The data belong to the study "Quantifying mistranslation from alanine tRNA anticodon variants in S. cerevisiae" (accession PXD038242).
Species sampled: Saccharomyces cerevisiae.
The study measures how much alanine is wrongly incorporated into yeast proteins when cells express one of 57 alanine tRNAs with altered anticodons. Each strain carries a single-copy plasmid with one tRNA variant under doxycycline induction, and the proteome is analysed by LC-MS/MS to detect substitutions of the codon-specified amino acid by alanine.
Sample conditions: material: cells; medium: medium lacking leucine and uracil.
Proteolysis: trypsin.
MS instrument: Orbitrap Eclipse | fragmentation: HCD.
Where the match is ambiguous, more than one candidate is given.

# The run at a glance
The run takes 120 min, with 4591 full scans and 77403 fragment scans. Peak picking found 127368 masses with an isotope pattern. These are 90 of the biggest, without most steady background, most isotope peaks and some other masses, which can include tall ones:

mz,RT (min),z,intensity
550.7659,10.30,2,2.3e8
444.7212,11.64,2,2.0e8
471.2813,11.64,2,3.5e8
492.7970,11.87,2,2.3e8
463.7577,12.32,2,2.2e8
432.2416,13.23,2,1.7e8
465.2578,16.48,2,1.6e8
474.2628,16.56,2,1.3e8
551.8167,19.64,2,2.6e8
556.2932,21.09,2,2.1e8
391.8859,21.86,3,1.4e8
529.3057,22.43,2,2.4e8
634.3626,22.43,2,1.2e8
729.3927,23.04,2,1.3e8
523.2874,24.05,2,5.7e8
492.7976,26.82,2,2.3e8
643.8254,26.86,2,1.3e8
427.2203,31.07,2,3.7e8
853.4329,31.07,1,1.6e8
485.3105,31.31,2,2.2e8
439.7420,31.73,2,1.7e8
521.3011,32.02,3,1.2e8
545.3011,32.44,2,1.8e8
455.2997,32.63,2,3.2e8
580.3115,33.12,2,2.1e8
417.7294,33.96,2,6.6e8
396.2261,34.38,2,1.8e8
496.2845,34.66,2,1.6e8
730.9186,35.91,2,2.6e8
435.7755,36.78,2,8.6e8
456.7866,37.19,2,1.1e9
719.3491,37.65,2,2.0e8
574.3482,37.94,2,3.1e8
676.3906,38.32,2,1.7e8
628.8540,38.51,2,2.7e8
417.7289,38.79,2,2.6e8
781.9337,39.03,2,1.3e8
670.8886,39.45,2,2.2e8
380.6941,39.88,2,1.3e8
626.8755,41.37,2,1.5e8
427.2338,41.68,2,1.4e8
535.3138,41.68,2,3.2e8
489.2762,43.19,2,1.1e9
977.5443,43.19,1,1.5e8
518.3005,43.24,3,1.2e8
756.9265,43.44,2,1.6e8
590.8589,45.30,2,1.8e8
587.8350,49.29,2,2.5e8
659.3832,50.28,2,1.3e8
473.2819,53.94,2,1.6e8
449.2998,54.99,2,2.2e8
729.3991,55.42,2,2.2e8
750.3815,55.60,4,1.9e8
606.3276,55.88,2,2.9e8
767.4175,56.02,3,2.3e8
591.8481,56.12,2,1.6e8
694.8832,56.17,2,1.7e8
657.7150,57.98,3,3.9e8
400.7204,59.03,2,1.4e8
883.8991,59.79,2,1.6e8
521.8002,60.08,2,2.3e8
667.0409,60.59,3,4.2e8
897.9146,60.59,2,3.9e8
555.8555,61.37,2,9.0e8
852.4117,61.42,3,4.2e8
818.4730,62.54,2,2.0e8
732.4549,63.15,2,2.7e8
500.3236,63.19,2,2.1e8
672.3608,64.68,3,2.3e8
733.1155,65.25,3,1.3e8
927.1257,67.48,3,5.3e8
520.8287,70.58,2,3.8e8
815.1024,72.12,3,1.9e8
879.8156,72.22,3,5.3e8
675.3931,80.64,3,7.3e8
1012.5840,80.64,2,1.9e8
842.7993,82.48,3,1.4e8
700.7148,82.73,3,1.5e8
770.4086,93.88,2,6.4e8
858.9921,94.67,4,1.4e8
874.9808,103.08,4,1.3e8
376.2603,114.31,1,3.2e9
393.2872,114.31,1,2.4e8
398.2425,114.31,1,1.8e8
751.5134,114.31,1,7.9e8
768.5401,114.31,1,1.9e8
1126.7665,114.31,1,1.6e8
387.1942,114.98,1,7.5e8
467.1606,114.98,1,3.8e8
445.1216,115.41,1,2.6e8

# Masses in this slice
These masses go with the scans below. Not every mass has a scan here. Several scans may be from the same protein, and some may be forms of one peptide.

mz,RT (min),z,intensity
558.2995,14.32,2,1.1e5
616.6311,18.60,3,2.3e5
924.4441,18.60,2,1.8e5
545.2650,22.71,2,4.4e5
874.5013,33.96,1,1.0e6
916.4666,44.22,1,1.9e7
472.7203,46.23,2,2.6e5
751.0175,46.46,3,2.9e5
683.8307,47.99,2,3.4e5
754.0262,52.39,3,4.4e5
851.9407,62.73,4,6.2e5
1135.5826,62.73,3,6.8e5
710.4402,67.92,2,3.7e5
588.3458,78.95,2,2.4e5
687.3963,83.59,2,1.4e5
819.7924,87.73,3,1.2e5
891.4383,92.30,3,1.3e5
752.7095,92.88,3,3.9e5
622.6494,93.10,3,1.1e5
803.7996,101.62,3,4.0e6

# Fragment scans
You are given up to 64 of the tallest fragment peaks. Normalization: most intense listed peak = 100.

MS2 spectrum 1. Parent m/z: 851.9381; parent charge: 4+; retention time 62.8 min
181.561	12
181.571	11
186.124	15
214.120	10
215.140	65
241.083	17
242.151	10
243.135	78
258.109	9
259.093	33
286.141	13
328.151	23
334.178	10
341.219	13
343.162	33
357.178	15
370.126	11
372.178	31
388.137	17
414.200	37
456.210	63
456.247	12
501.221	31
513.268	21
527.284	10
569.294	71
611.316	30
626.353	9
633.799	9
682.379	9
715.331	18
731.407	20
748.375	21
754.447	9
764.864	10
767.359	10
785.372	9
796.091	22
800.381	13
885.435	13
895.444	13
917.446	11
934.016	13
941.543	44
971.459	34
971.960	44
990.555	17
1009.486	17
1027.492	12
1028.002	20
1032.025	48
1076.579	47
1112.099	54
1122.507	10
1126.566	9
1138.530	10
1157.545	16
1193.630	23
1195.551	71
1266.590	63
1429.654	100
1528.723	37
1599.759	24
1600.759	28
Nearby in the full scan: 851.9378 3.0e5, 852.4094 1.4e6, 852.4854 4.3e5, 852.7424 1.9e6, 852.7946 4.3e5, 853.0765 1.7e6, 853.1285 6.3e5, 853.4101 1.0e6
Ranked matches:
#1 NVLSK[Acetyl]AVSPTDSTPPSTHTEDSK[Acetyl]PISEINLR [35%]
Protein: Transposon Ty1-PR3 Gag-Pol polyprotein (TY1B-PR3, P0C2J1) (or a close relative), if the peptide is right
Peak annotations:
731.407 y6
941.543 y8
1032.025 y18^2
214.120 b2
754.447 b7
569.294 b11-NH3^2
1138.530 b22-H2O^2
186.124 a2

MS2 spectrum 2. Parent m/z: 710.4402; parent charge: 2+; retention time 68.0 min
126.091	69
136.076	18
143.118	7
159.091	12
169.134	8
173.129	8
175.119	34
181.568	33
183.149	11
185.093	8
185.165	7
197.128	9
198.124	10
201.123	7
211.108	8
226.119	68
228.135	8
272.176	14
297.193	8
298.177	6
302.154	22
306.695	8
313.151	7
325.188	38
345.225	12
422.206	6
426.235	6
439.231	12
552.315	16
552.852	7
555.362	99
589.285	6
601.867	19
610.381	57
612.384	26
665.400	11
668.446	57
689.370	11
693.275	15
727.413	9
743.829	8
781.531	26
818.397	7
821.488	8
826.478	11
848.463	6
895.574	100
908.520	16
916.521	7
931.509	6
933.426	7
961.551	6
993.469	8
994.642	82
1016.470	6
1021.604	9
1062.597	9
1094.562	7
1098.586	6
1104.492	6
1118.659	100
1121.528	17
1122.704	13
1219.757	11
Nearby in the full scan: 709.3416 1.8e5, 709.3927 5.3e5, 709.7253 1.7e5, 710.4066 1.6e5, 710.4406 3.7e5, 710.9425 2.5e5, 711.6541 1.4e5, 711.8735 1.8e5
Ranked matches:
#1 LSPQVNLLPIK[Acetyl]R [99%]
Protein: Origin recognition complex subunit 4 (ORC4, P54791)
Peak annotations:
175.119 y1
345.225 y2
555.362 y4
668.446 y5
781.531 y6
895.574 y7
994.642 y8
1122.704 y9
1219.757 y10
610.381 y10^2
201.123 b2
298.177 b3
426.235 b4
601.867 y10-NH3^2
173.129 a2
185.093 internal-SP
198.124 internal-PQ-CO
226.119 internal-PQ
228.135 internal-QV
313.151 internal-SPQ
325.188 internal-PQV
439.231 internal-PQVN
552.315 internal-PQVNL
665.400 internal-PQVNLL
126.091 Imm-K(ac)-NH3
143.118 Imm-K(ac)

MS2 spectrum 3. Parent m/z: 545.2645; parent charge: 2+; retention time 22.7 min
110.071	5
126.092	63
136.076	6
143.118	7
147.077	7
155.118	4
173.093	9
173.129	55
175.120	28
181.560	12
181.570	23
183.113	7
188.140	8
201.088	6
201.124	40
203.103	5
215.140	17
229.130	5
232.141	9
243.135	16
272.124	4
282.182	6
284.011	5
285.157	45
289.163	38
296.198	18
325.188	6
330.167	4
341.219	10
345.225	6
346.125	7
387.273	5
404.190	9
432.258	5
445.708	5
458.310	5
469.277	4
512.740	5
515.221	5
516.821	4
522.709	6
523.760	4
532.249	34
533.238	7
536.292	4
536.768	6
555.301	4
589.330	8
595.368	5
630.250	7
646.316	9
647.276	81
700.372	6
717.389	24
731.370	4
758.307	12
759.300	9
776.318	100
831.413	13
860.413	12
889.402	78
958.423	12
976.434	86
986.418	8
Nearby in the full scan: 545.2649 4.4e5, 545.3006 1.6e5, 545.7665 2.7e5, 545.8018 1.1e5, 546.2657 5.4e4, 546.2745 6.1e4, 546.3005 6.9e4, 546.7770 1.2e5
Ranked matches:
#1 LSLEDQDNR [99%]
Protein: Protein SIP5 (SIP5, P40210)
Peak annotations:
175.120 y1
289.163 y2
404.190 y3
532.249 y4
647.276 y5
776.318 y6
889.402 y7
976.434 y8
201.124 b2
515.221 y4-NH3
630.250 y5-NH3
758.307 y6-H2O
958.423 y8-H2O
183.113 b2-H2O
296.198 b3-H2O
173.129 a2
215.140 internal-LE-CO
243.135 internal-LE
330.167 internal-SLE

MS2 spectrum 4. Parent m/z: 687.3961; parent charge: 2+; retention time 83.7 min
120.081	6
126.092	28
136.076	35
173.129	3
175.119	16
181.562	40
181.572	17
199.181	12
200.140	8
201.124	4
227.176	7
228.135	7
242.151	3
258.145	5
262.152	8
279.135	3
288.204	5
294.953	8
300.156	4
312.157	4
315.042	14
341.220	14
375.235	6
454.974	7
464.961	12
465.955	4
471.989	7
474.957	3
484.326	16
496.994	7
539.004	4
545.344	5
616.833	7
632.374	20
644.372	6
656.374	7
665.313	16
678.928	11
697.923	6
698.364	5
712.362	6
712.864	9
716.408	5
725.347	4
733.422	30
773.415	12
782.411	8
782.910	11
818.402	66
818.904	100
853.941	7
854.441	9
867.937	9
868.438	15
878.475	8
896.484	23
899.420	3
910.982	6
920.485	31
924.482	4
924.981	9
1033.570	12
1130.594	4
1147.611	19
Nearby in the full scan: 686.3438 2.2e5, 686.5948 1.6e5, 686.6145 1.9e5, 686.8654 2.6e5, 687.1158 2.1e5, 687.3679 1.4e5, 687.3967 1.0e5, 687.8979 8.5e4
Ranked matches:
#1 LLNLFEQDILR [99%]
Protein: Ras GTPase-activating-like protein IQG1 (IQG1, Q12280)
Peak annotations:
175.119 y1
288.204 y2
644.372 y5
773.415 y6
920.485 y7
1033.570 y8
1147.611 y9
227.176 b2
341.220 b3
1130.594 y9-NH3
199.181 a2
120.081 Imm-F

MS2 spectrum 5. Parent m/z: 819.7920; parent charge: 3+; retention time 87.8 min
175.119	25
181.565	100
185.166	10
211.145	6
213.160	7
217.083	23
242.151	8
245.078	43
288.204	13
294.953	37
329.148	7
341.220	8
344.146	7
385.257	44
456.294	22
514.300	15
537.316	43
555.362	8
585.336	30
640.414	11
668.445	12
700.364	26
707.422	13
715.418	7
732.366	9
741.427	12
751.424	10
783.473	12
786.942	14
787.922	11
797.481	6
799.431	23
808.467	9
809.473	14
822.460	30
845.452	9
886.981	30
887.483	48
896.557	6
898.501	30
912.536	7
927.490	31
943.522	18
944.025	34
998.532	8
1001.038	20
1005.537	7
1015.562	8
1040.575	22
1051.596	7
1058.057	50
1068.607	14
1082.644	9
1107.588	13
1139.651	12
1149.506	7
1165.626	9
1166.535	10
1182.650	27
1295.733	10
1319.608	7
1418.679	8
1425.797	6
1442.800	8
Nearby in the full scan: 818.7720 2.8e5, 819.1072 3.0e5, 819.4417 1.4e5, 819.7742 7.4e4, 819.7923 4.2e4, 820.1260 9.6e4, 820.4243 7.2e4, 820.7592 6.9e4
Ranked matches:
#1 VLQNNYLK[Acetyl]FLNK[Acetyl]DDLK[Acetyl]PIR [90%]
Protein: t-SNARE affecting a late Golgi compartment protein 2 (TLG2, Q08144)
Peak annotations:
175.119 y1
288.204 y2
385.257 y3
555.362 y4
668.445 y5
783.473 y6
898.501 y7
1068.607 y8
1182.650 y9
1295.733 y10
1442.800 y11
213.160 b2
341.220 b3
732.366 b6
845.452 b7
1015.562 b8
1165.626 y9-NH3
998.532 b8-NH3
185.166 a2
344.146 internal-DDL

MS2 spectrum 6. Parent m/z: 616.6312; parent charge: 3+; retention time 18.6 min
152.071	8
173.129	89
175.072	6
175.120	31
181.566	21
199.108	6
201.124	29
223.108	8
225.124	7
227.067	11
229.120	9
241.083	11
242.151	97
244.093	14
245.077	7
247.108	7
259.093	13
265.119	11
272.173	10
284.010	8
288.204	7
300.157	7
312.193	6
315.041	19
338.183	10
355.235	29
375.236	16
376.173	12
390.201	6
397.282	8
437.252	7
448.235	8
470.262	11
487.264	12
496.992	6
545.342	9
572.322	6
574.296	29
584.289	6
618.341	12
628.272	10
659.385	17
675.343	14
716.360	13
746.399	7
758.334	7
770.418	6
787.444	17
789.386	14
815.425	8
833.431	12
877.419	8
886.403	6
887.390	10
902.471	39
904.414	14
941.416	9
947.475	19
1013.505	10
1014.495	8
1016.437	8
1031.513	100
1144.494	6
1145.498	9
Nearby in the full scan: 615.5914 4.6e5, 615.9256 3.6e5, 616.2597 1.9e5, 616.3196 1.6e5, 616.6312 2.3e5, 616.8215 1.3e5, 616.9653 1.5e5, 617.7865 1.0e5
Ranked matches:
#1 IGSK[Acetyl]SSNVEDNTSSQPR [65%]
#2 [Acetyl]-IGSKSSNVEDNTSSQPR [30%]
The peaks do not settle the modification site.
Protein: Protein SIP5 (SIP5, P40210)
Peak annotations under the best match:
175.120 y1
272.173 y2
487.264 y4
574.296 y5
675.343 y6
789.386 y7
904.414 y8
716.360 b7
815.425 b8
886.403 y8-H2O
887.390 y8-NH3
1016.437 y9-NH3

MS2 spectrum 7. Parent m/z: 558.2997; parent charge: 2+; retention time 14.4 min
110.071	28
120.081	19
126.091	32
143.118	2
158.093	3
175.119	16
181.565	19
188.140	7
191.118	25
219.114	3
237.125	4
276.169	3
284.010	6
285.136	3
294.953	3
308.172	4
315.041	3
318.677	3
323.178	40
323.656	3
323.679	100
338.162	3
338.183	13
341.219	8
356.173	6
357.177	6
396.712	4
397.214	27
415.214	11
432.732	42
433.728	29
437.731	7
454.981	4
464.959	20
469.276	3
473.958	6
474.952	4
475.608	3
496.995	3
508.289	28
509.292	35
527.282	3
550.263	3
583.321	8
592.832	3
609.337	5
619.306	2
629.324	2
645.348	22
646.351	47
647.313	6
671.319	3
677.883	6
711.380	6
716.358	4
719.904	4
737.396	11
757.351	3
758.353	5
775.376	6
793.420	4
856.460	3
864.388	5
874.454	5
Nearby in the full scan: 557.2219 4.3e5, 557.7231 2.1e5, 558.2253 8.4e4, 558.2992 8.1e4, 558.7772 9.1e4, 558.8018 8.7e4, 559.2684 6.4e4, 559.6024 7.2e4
Ranked matches:
#1 K[Acetyl]K[Acetyl]QPVM[Oxidation]ER [40%]
Protein: Membrane-anchored lipid-binding protein YSP2 (YSP2, Q06681), if the peptide is right
Peak annotations:
175.119 y1
550.263 y4
647.313 y5
775.376 y6
341.219 b2
469.276 b3
158.093 y1-NH3
583.321 y5-CH4SO
711.380 y6-CH4SO
758.353 y6-NH3
143.118 a1
126.091 Imm-K(ac)-NH3

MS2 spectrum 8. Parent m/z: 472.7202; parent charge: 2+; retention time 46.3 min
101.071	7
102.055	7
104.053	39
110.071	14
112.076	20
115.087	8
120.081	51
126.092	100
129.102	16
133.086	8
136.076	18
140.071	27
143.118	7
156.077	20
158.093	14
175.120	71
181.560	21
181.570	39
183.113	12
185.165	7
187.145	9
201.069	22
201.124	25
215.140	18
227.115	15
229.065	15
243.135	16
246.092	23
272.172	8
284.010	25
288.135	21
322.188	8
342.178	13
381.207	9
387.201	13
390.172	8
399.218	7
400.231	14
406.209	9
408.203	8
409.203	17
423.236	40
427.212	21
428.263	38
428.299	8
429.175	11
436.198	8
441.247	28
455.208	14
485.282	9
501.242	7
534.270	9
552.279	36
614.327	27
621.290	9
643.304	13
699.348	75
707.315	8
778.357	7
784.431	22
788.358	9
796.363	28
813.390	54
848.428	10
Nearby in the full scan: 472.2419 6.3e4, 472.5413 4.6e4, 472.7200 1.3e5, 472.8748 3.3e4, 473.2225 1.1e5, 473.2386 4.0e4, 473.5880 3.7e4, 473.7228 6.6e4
Ranked matches:
#1 MNFETFR [99%]
Protein: Origin recognition complex subunit 4 (ORC4, P54791)
Peak annotations:
175.120 y1
322.188 y2
423.236 y3
552.279 y4
699.348 y5
813.390 y6
246.092 b2
158.093 y1-NH3
406.209 y3-NH3
534.270 y4-H2O
796.363 y6-NH3
229.065 b2-NH3
102.055 Imm-E
104.053 Imm-M
120.081 Imm-F

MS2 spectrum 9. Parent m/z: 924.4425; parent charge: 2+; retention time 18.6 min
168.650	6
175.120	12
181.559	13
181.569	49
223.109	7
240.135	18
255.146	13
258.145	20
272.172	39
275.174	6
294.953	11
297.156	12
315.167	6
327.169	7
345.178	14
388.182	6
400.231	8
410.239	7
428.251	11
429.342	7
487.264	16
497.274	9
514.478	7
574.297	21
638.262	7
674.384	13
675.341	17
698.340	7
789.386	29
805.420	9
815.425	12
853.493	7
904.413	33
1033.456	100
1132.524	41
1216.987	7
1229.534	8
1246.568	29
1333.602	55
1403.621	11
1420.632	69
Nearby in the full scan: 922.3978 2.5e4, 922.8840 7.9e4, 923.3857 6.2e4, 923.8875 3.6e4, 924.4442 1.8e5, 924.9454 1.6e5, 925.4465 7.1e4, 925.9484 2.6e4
Ranked matches:
#1 IGSK[Acetyl]SSNVEDNTSSQPR [99%]
Protein: Protein SIP5 (SIP5, P40210)
Peak annotations:
175.120 y1
272.172 y2
400.231 y3
487.264 y4
574.297 y5
675.341 y6
789.386 y7
904.413 y8
1033.456 y9
1132.524 y10
1246.568 y11
1333.602 y12
1420.632 y13
258.145 b3
428.251 b4
815.425 b8
255.146 y2-NH3
1229.534 y11-NH3
240.135 b3-H2O
410.239 b4-H2O
497.274 b5-H2O
297.156 internal-GSK[Acetyl]-H2O
315.167 internal-GSK[Acetyl]
327.169 internal-SK[Acetyl]S-H2O
345.178 internal-SK[Acetyl]S
388.182 internal-SSNV

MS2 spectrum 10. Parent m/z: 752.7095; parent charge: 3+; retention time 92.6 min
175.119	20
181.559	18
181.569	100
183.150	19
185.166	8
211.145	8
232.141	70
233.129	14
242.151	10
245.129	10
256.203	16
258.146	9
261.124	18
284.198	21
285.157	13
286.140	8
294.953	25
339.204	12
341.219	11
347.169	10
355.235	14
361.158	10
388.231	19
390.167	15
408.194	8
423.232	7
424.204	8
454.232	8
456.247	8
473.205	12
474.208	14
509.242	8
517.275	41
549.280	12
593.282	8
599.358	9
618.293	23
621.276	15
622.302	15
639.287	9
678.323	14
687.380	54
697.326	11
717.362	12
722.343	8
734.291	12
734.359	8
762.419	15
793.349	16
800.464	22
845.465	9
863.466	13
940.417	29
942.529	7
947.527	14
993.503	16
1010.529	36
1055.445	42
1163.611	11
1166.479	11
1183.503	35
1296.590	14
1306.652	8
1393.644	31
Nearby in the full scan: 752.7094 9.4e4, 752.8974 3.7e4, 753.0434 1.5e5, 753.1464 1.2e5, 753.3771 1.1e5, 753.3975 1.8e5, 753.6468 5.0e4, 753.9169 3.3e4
Ranked matches:
#1 K[Acetyl]LAPFYTPLQDFDESWTR [98%]
Protein: Protein SIP5 (SIP5, P40210)
Peak annotations:
175.119 y1
549.280 y4
678.323 y5
793.349 y6
940.417 y7
1055.445 y8
1183.503 y9
1296.590 y10
1393.644 y11
697.326 y11^2
284.198 b2
355.235 b3
599.358 b5
762.419 b6
863.466 b7
1166.479 y9-NH3
845.465 b7-H2O
423.232 b7-H2O^2
256.203 a2
339.204 internal-PLQ
408.194 internal-PFY
454.232 internal-PLQD
509.242 internal-PFYT

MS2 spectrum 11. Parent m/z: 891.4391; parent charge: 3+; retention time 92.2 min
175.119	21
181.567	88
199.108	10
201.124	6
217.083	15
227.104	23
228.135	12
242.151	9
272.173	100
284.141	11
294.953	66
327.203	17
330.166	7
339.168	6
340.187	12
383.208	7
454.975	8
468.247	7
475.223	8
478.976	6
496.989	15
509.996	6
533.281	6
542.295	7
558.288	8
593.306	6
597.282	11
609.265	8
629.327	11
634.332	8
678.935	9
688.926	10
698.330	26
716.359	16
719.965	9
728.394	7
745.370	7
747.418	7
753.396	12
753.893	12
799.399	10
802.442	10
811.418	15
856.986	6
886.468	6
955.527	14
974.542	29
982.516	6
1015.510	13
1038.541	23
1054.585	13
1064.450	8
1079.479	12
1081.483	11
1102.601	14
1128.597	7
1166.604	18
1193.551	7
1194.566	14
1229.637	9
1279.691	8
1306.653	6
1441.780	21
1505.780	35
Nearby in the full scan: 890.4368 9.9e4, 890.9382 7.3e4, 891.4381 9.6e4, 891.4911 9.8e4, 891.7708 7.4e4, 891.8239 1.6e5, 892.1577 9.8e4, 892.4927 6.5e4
Ranked matches:
#1 SEISPWVSQWNETLEK[Acetyl]ELSDPR [90%]
Protein: Origin recognition complex subunit 4 (ORC4, P54791)
Peak annotations:
175.119 y1
272.173 y2
716.359 y6
886.468 y7
1015.510 y8
1128.597 y9
1229.637 y10
217.083 b2
330.166 b3
799.399 b7
383.208 internal-PWV

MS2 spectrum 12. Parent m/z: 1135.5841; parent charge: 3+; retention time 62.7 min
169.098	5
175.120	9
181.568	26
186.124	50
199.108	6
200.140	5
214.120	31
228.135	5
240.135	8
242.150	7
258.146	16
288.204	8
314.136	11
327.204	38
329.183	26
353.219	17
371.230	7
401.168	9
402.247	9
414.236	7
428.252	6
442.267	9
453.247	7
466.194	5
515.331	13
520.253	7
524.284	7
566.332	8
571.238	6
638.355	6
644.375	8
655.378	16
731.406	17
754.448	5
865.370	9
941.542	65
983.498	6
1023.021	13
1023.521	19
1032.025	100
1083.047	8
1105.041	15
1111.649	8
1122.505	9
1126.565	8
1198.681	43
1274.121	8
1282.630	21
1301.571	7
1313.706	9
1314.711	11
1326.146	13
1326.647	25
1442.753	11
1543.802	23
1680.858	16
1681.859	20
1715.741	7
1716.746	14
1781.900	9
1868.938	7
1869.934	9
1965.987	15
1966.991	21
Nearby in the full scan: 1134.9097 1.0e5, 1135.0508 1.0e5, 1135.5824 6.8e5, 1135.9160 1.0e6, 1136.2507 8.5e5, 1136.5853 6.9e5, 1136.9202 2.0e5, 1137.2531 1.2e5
Ranked matches:
#1 NVLSK[Acetyl]AVSPTDSTPPSTHTEDSK[Acetyl]PISEINLR [90%]
Protein: Transposon Ty1-PR3 Gag-Pol polyprotein (TY1B-PR3, P0C2J1) (or a close relative)
Peak annotations:
175.120 y1
288.204 y2
402.247 y3
515.331 y4
644.375 y5
731.406 y6
941.542 y8
1111.649 y9
1198.681 y10
1313.706 y11
1442.753 y12
1543.802 y13
1680.858 y14
1781.900 y15
1868.938 y16
1965.987 y17
983.498 y17^2
1032.025 y18^2
1282.630 y23^2
1326.146 y24^2
214.120 b2
327.204 b3
414.236 b4
655.378 b6
754.448 b7
1023.021 y18-H2O^2
1023.521 y18-NH3^2
1274.121 y23-NH3^2
566.332 b5-H2O
638.355 b6-NH3
186.124 a2
199.108 internal-PT
200.140 internal-IN-CO
228.135 internal-IN
240.135 internal-SK[Acetyl]-H2O
242.150 internal-K[Acetyl]A
258.146 internal-SK[Acetyl]
314.136 internal-PTD
329.183 internal-SK[Acetyl]A
353.219 internal-LSK[Acetyl]-H2O
371.230 internal-LSK[Acetyl]
401.168 internal-SPTD
428.252 internal-SK[Acetyl]AV
442.267 internal-LSK[Acetyl]A
520.253 internal-PPSTH
1314.711 y11 13C
1326.647 y24^2 13C
1681.859 y14 13C
1869.934 y16 13C
1966.991 y17 13C

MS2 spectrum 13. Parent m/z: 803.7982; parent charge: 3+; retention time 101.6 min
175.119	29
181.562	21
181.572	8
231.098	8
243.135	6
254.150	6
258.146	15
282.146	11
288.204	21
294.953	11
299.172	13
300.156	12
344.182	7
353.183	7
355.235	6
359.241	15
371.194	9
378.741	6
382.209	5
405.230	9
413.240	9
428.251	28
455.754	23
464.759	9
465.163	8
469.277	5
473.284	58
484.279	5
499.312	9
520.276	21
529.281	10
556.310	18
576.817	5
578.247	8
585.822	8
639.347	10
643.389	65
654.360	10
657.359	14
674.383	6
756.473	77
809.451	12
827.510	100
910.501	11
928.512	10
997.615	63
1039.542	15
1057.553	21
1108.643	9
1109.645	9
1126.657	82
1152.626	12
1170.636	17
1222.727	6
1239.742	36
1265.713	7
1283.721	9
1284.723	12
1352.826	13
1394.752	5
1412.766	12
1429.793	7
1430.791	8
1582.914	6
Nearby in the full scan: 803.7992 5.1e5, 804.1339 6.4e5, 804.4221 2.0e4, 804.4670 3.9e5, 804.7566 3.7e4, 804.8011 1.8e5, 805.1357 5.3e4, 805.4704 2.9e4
Ranked matches: none found

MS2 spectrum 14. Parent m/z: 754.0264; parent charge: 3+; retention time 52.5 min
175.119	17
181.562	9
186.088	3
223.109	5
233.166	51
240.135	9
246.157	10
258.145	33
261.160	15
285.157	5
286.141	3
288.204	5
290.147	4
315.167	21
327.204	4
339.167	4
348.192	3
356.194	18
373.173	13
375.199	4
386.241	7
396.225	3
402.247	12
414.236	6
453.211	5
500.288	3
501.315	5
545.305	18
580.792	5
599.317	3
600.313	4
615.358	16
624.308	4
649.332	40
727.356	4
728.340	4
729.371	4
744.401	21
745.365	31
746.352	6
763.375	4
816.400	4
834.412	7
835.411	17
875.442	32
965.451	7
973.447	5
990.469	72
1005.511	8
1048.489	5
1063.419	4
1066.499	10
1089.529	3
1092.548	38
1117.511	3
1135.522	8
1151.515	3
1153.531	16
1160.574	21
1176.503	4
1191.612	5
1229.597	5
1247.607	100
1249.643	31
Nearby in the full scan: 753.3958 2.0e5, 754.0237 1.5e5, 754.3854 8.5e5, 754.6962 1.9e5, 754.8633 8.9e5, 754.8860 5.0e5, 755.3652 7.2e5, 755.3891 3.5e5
Ranked matches:
#1 NK[Acetyl]ASAENTLLLDDEEEEAAR [35%]
Protein: t-SNARE affecting a late Golgi compartment protein 2 (TLG2, Q08144), if the peptide is right
Peak annotations:
175.119 y1
246.157 y2
1063.419 y9
1176.503 y10
285.157 b2
356.194 b3
339.167 b3-NH3

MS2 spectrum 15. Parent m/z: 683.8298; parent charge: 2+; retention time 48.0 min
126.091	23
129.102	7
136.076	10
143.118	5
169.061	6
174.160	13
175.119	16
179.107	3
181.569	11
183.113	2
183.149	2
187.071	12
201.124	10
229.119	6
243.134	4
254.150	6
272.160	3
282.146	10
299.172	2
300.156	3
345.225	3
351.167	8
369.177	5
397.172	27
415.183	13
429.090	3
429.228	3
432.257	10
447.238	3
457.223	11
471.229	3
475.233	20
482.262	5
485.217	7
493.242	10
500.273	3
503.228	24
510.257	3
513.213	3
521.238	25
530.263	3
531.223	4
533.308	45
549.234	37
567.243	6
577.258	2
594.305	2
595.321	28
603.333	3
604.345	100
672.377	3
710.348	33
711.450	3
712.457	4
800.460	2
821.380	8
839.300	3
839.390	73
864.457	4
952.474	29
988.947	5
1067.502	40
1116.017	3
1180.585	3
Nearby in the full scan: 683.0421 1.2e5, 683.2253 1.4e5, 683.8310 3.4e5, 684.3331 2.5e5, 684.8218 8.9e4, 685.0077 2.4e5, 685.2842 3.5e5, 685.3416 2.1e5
Ranked matches:
#1 EGLDIEDYSK[Acetyl]R [99%]
Protein: t-SNARE affecting a late Golgi compartment protein 2 (TLG2, Q08144)
Peak annotations:
175.119 y1
345.225 y2
432.257 y3
595.321 y4
710.348 y5
839.390 y6
952.474 y7
1067.502 y8
1180.585 y9
187.071 b2
300.156 b3
415.183 b4
821.380 y6-H2O
169.061 b2-H2O
282.146 b3-H2O
397.172 b4-H2O
510.257 b5-H2O
272.160 a3
201.124 internal-LD-CO
229.119 internal-LD
243.134 internal-IE
126.091 Imm-K(ac)-NH3
136.076 Imm-Y
143.118 Imm-K(ac)

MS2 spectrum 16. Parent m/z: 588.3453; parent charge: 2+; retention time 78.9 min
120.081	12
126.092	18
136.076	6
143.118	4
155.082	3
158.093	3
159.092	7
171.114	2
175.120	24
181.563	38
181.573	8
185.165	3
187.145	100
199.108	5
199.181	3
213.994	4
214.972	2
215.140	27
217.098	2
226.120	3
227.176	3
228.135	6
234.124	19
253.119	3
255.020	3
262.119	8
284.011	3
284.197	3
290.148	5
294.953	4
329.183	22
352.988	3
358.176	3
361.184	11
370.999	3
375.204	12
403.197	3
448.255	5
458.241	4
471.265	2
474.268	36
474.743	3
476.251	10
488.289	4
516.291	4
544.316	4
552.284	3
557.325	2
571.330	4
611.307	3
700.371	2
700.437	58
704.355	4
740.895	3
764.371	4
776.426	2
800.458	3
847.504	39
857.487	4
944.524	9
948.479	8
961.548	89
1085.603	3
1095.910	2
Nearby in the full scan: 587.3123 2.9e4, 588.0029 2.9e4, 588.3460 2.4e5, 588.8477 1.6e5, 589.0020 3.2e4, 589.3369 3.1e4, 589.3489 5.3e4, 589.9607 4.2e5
Ranked matches:
#1 TLNFLILADR [99%]
Protein: GPI-anchored wall transfer protein 1 (GWT1, P47026)
Peak annotations:
175.120 y1
290.148 y2
361.184 y3
474.268 y4
700.437 y6
847.504 y7
961.548 y8
215.140 b2
329.183 b3
476.251 b4
158.093 y1-NH3
944.524 y8-NH3
458.241 b4-H2O
571.330 b5-H2O
187.145 a2
448.255 a4
199.181 internal-LI-CO
227.176 internal-LI
228.135 internal-LN
234.124 internal-NF-CO
262.119 internal-NF
375.204 internal-LNF
488.289 internal-LNFL
120.081 Imm-F

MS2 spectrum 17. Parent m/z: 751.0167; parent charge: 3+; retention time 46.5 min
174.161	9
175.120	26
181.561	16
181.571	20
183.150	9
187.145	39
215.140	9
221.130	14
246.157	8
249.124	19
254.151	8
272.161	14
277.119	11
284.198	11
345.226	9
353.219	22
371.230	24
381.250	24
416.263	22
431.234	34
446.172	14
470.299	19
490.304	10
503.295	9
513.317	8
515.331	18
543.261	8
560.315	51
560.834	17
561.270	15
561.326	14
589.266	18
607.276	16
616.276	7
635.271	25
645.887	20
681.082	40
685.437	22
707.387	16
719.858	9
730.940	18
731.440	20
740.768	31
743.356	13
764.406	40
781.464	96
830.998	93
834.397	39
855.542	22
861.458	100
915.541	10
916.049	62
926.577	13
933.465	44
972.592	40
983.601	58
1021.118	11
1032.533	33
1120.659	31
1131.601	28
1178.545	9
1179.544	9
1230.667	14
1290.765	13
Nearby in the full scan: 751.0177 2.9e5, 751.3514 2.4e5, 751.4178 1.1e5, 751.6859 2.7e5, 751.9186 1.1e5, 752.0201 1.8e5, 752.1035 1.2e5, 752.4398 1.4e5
Ranked matches:
#1 TIDNEK[Acetyl]C[Carbamidomethyl]K[Acetyl]DSDPGFGSLQR [90%]
Protein: Origin recognition complex subunit 4 (ORC4, P54791)
Peak annotations:
175.120 y1
416.263 y3
503.295 y4
560.315 y5
707.387 y6
764.406 y7
861.458 y8
431.234 y8^2
1178.545 y11
215.140 b2
743.356 b6
187.145 a2
446.172 internal-C[Carbamidomethyl]K[Acetyl]D
616.276 internal-K[Acetyl]C[Carbamidomethyl]K[Acetyl]D
1179.544 y11 13C

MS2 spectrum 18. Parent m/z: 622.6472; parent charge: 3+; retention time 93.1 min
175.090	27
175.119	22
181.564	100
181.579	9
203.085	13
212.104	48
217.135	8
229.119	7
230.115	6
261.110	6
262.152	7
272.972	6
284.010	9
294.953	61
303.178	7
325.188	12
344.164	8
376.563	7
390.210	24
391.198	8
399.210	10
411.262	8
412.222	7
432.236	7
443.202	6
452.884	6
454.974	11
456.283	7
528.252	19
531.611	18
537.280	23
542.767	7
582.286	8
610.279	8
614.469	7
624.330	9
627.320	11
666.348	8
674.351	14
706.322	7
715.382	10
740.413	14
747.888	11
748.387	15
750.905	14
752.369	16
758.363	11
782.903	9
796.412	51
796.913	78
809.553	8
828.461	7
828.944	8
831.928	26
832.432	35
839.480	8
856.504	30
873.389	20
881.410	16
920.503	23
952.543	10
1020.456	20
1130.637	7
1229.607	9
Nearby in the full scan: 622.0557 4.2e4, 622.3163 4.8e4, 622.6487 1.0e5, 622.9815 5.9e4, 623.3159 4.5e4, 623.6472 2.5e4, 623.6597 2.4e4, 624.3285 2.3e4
Ranked matches:
#1 QTLLYNLFDMVEHSR [99%]
Protein: Origin recognition complex subunit 4 (ORC4, P54791)
Peak annotations:
175.119 y1
262.152 y2
399.210 y3
528.252 y4
627.320 y5
758.363 y6
873.389 y7
1020.456 y8
230.115 b2
456.283 b4
212.104 b2-H2O
325.188 b3-H2O
715.382 b6-H2O
828.461 b7-H2O

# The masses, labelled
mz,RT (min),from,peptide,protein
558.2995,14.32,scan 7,K[Acetyl]K[Acetyl]QPVM[Oxidation]ER (only a guess),"YSP2, if the peptide is right"
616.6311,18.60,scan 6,IGSK[Acetyl]SSNVEDNTSSQPR (site uncertain),SIP5
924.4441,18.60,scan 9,IGSK[Acetyl]SSNVEDNTSSQPR,SIP5
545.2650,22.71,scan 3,LSLEDQDNR,SIP5
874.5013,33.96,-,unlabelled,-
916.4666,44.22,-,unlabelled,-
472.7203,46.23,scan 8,MNFETFR,ORC4
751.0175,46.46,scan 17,TIDNEK[Acetyl]C[Carbamidomethyl]K[Acetyl]DSDPGFGSLQR,ORC4
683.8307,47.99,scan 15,EGLDIEDYSK[Acetyl]R,TLG2
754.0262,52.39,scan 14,NK[Acetyl]ASAENTLLLDDEEEEAAR (only a guess),"TLG2, if the peptide is right"
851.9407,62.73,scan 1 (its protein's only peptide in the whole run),NVLSK[Acetyl]AVSPTDSTPPSTHTEDSK[Acetyl]PISEINLR (only a guess),"TY1B-PR3 (or a close relative), if the peptide is right (rests on one peptide)"
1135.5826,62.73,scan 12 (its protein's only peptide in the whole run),NVLSK[Acetyl]AVSPTDSTPPSTHTEDSK[Acetyl]PISEINLR,TY1B-PR3 (or a close relative) (rests on one peptide)
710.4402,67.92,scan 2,LSPQVNLLPIK[Acetyl]R,ORC4
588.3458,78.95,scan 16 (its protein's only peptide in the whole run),TLNFLILADR,GWT1 (rests on one peptide)
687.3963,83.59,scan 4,LLNLFEQDILR,IQG1
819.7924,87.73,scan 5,VLQNNYLK[Acetyl]FLNK[Acetyl]DDLK[Acetyl]PIR,TLG2
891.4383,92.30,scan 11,SEISPWVSQWNETLEK[Acetyl]ELSDPR,ORC4
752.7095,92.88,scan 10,K[Acetyl]LAPFYTPLQDFDESWTR,SIP5
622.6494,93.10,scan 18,QTLLYNLFDMVEHSR,ORC4
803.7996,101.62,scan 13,unlabelled,-

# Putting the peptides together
- Scans 2, 8, 11, 17 and 18: 5 peptides of Origin recognition complex subunit 4 (ORC4, P54791). These scans cover residues 8-19, 36-54, 228-242, 296-317 and 326-332 of its 529 residues.
- Scans 3, 6, 9 and 10: 3 peptides of Protein SIP5 (SIP5, P40210). These scans cover residues 131-148, 234-250 and 469-477 of its 489 residues.
- Scans 5 and 15: 2 peptides of t-SNARE affecting a late Golgi compartment protein 2 (TLG2, Q08144). These scans cover residues 178-196 and 220-230 of its 397 residues. Scan 14 may belong here too.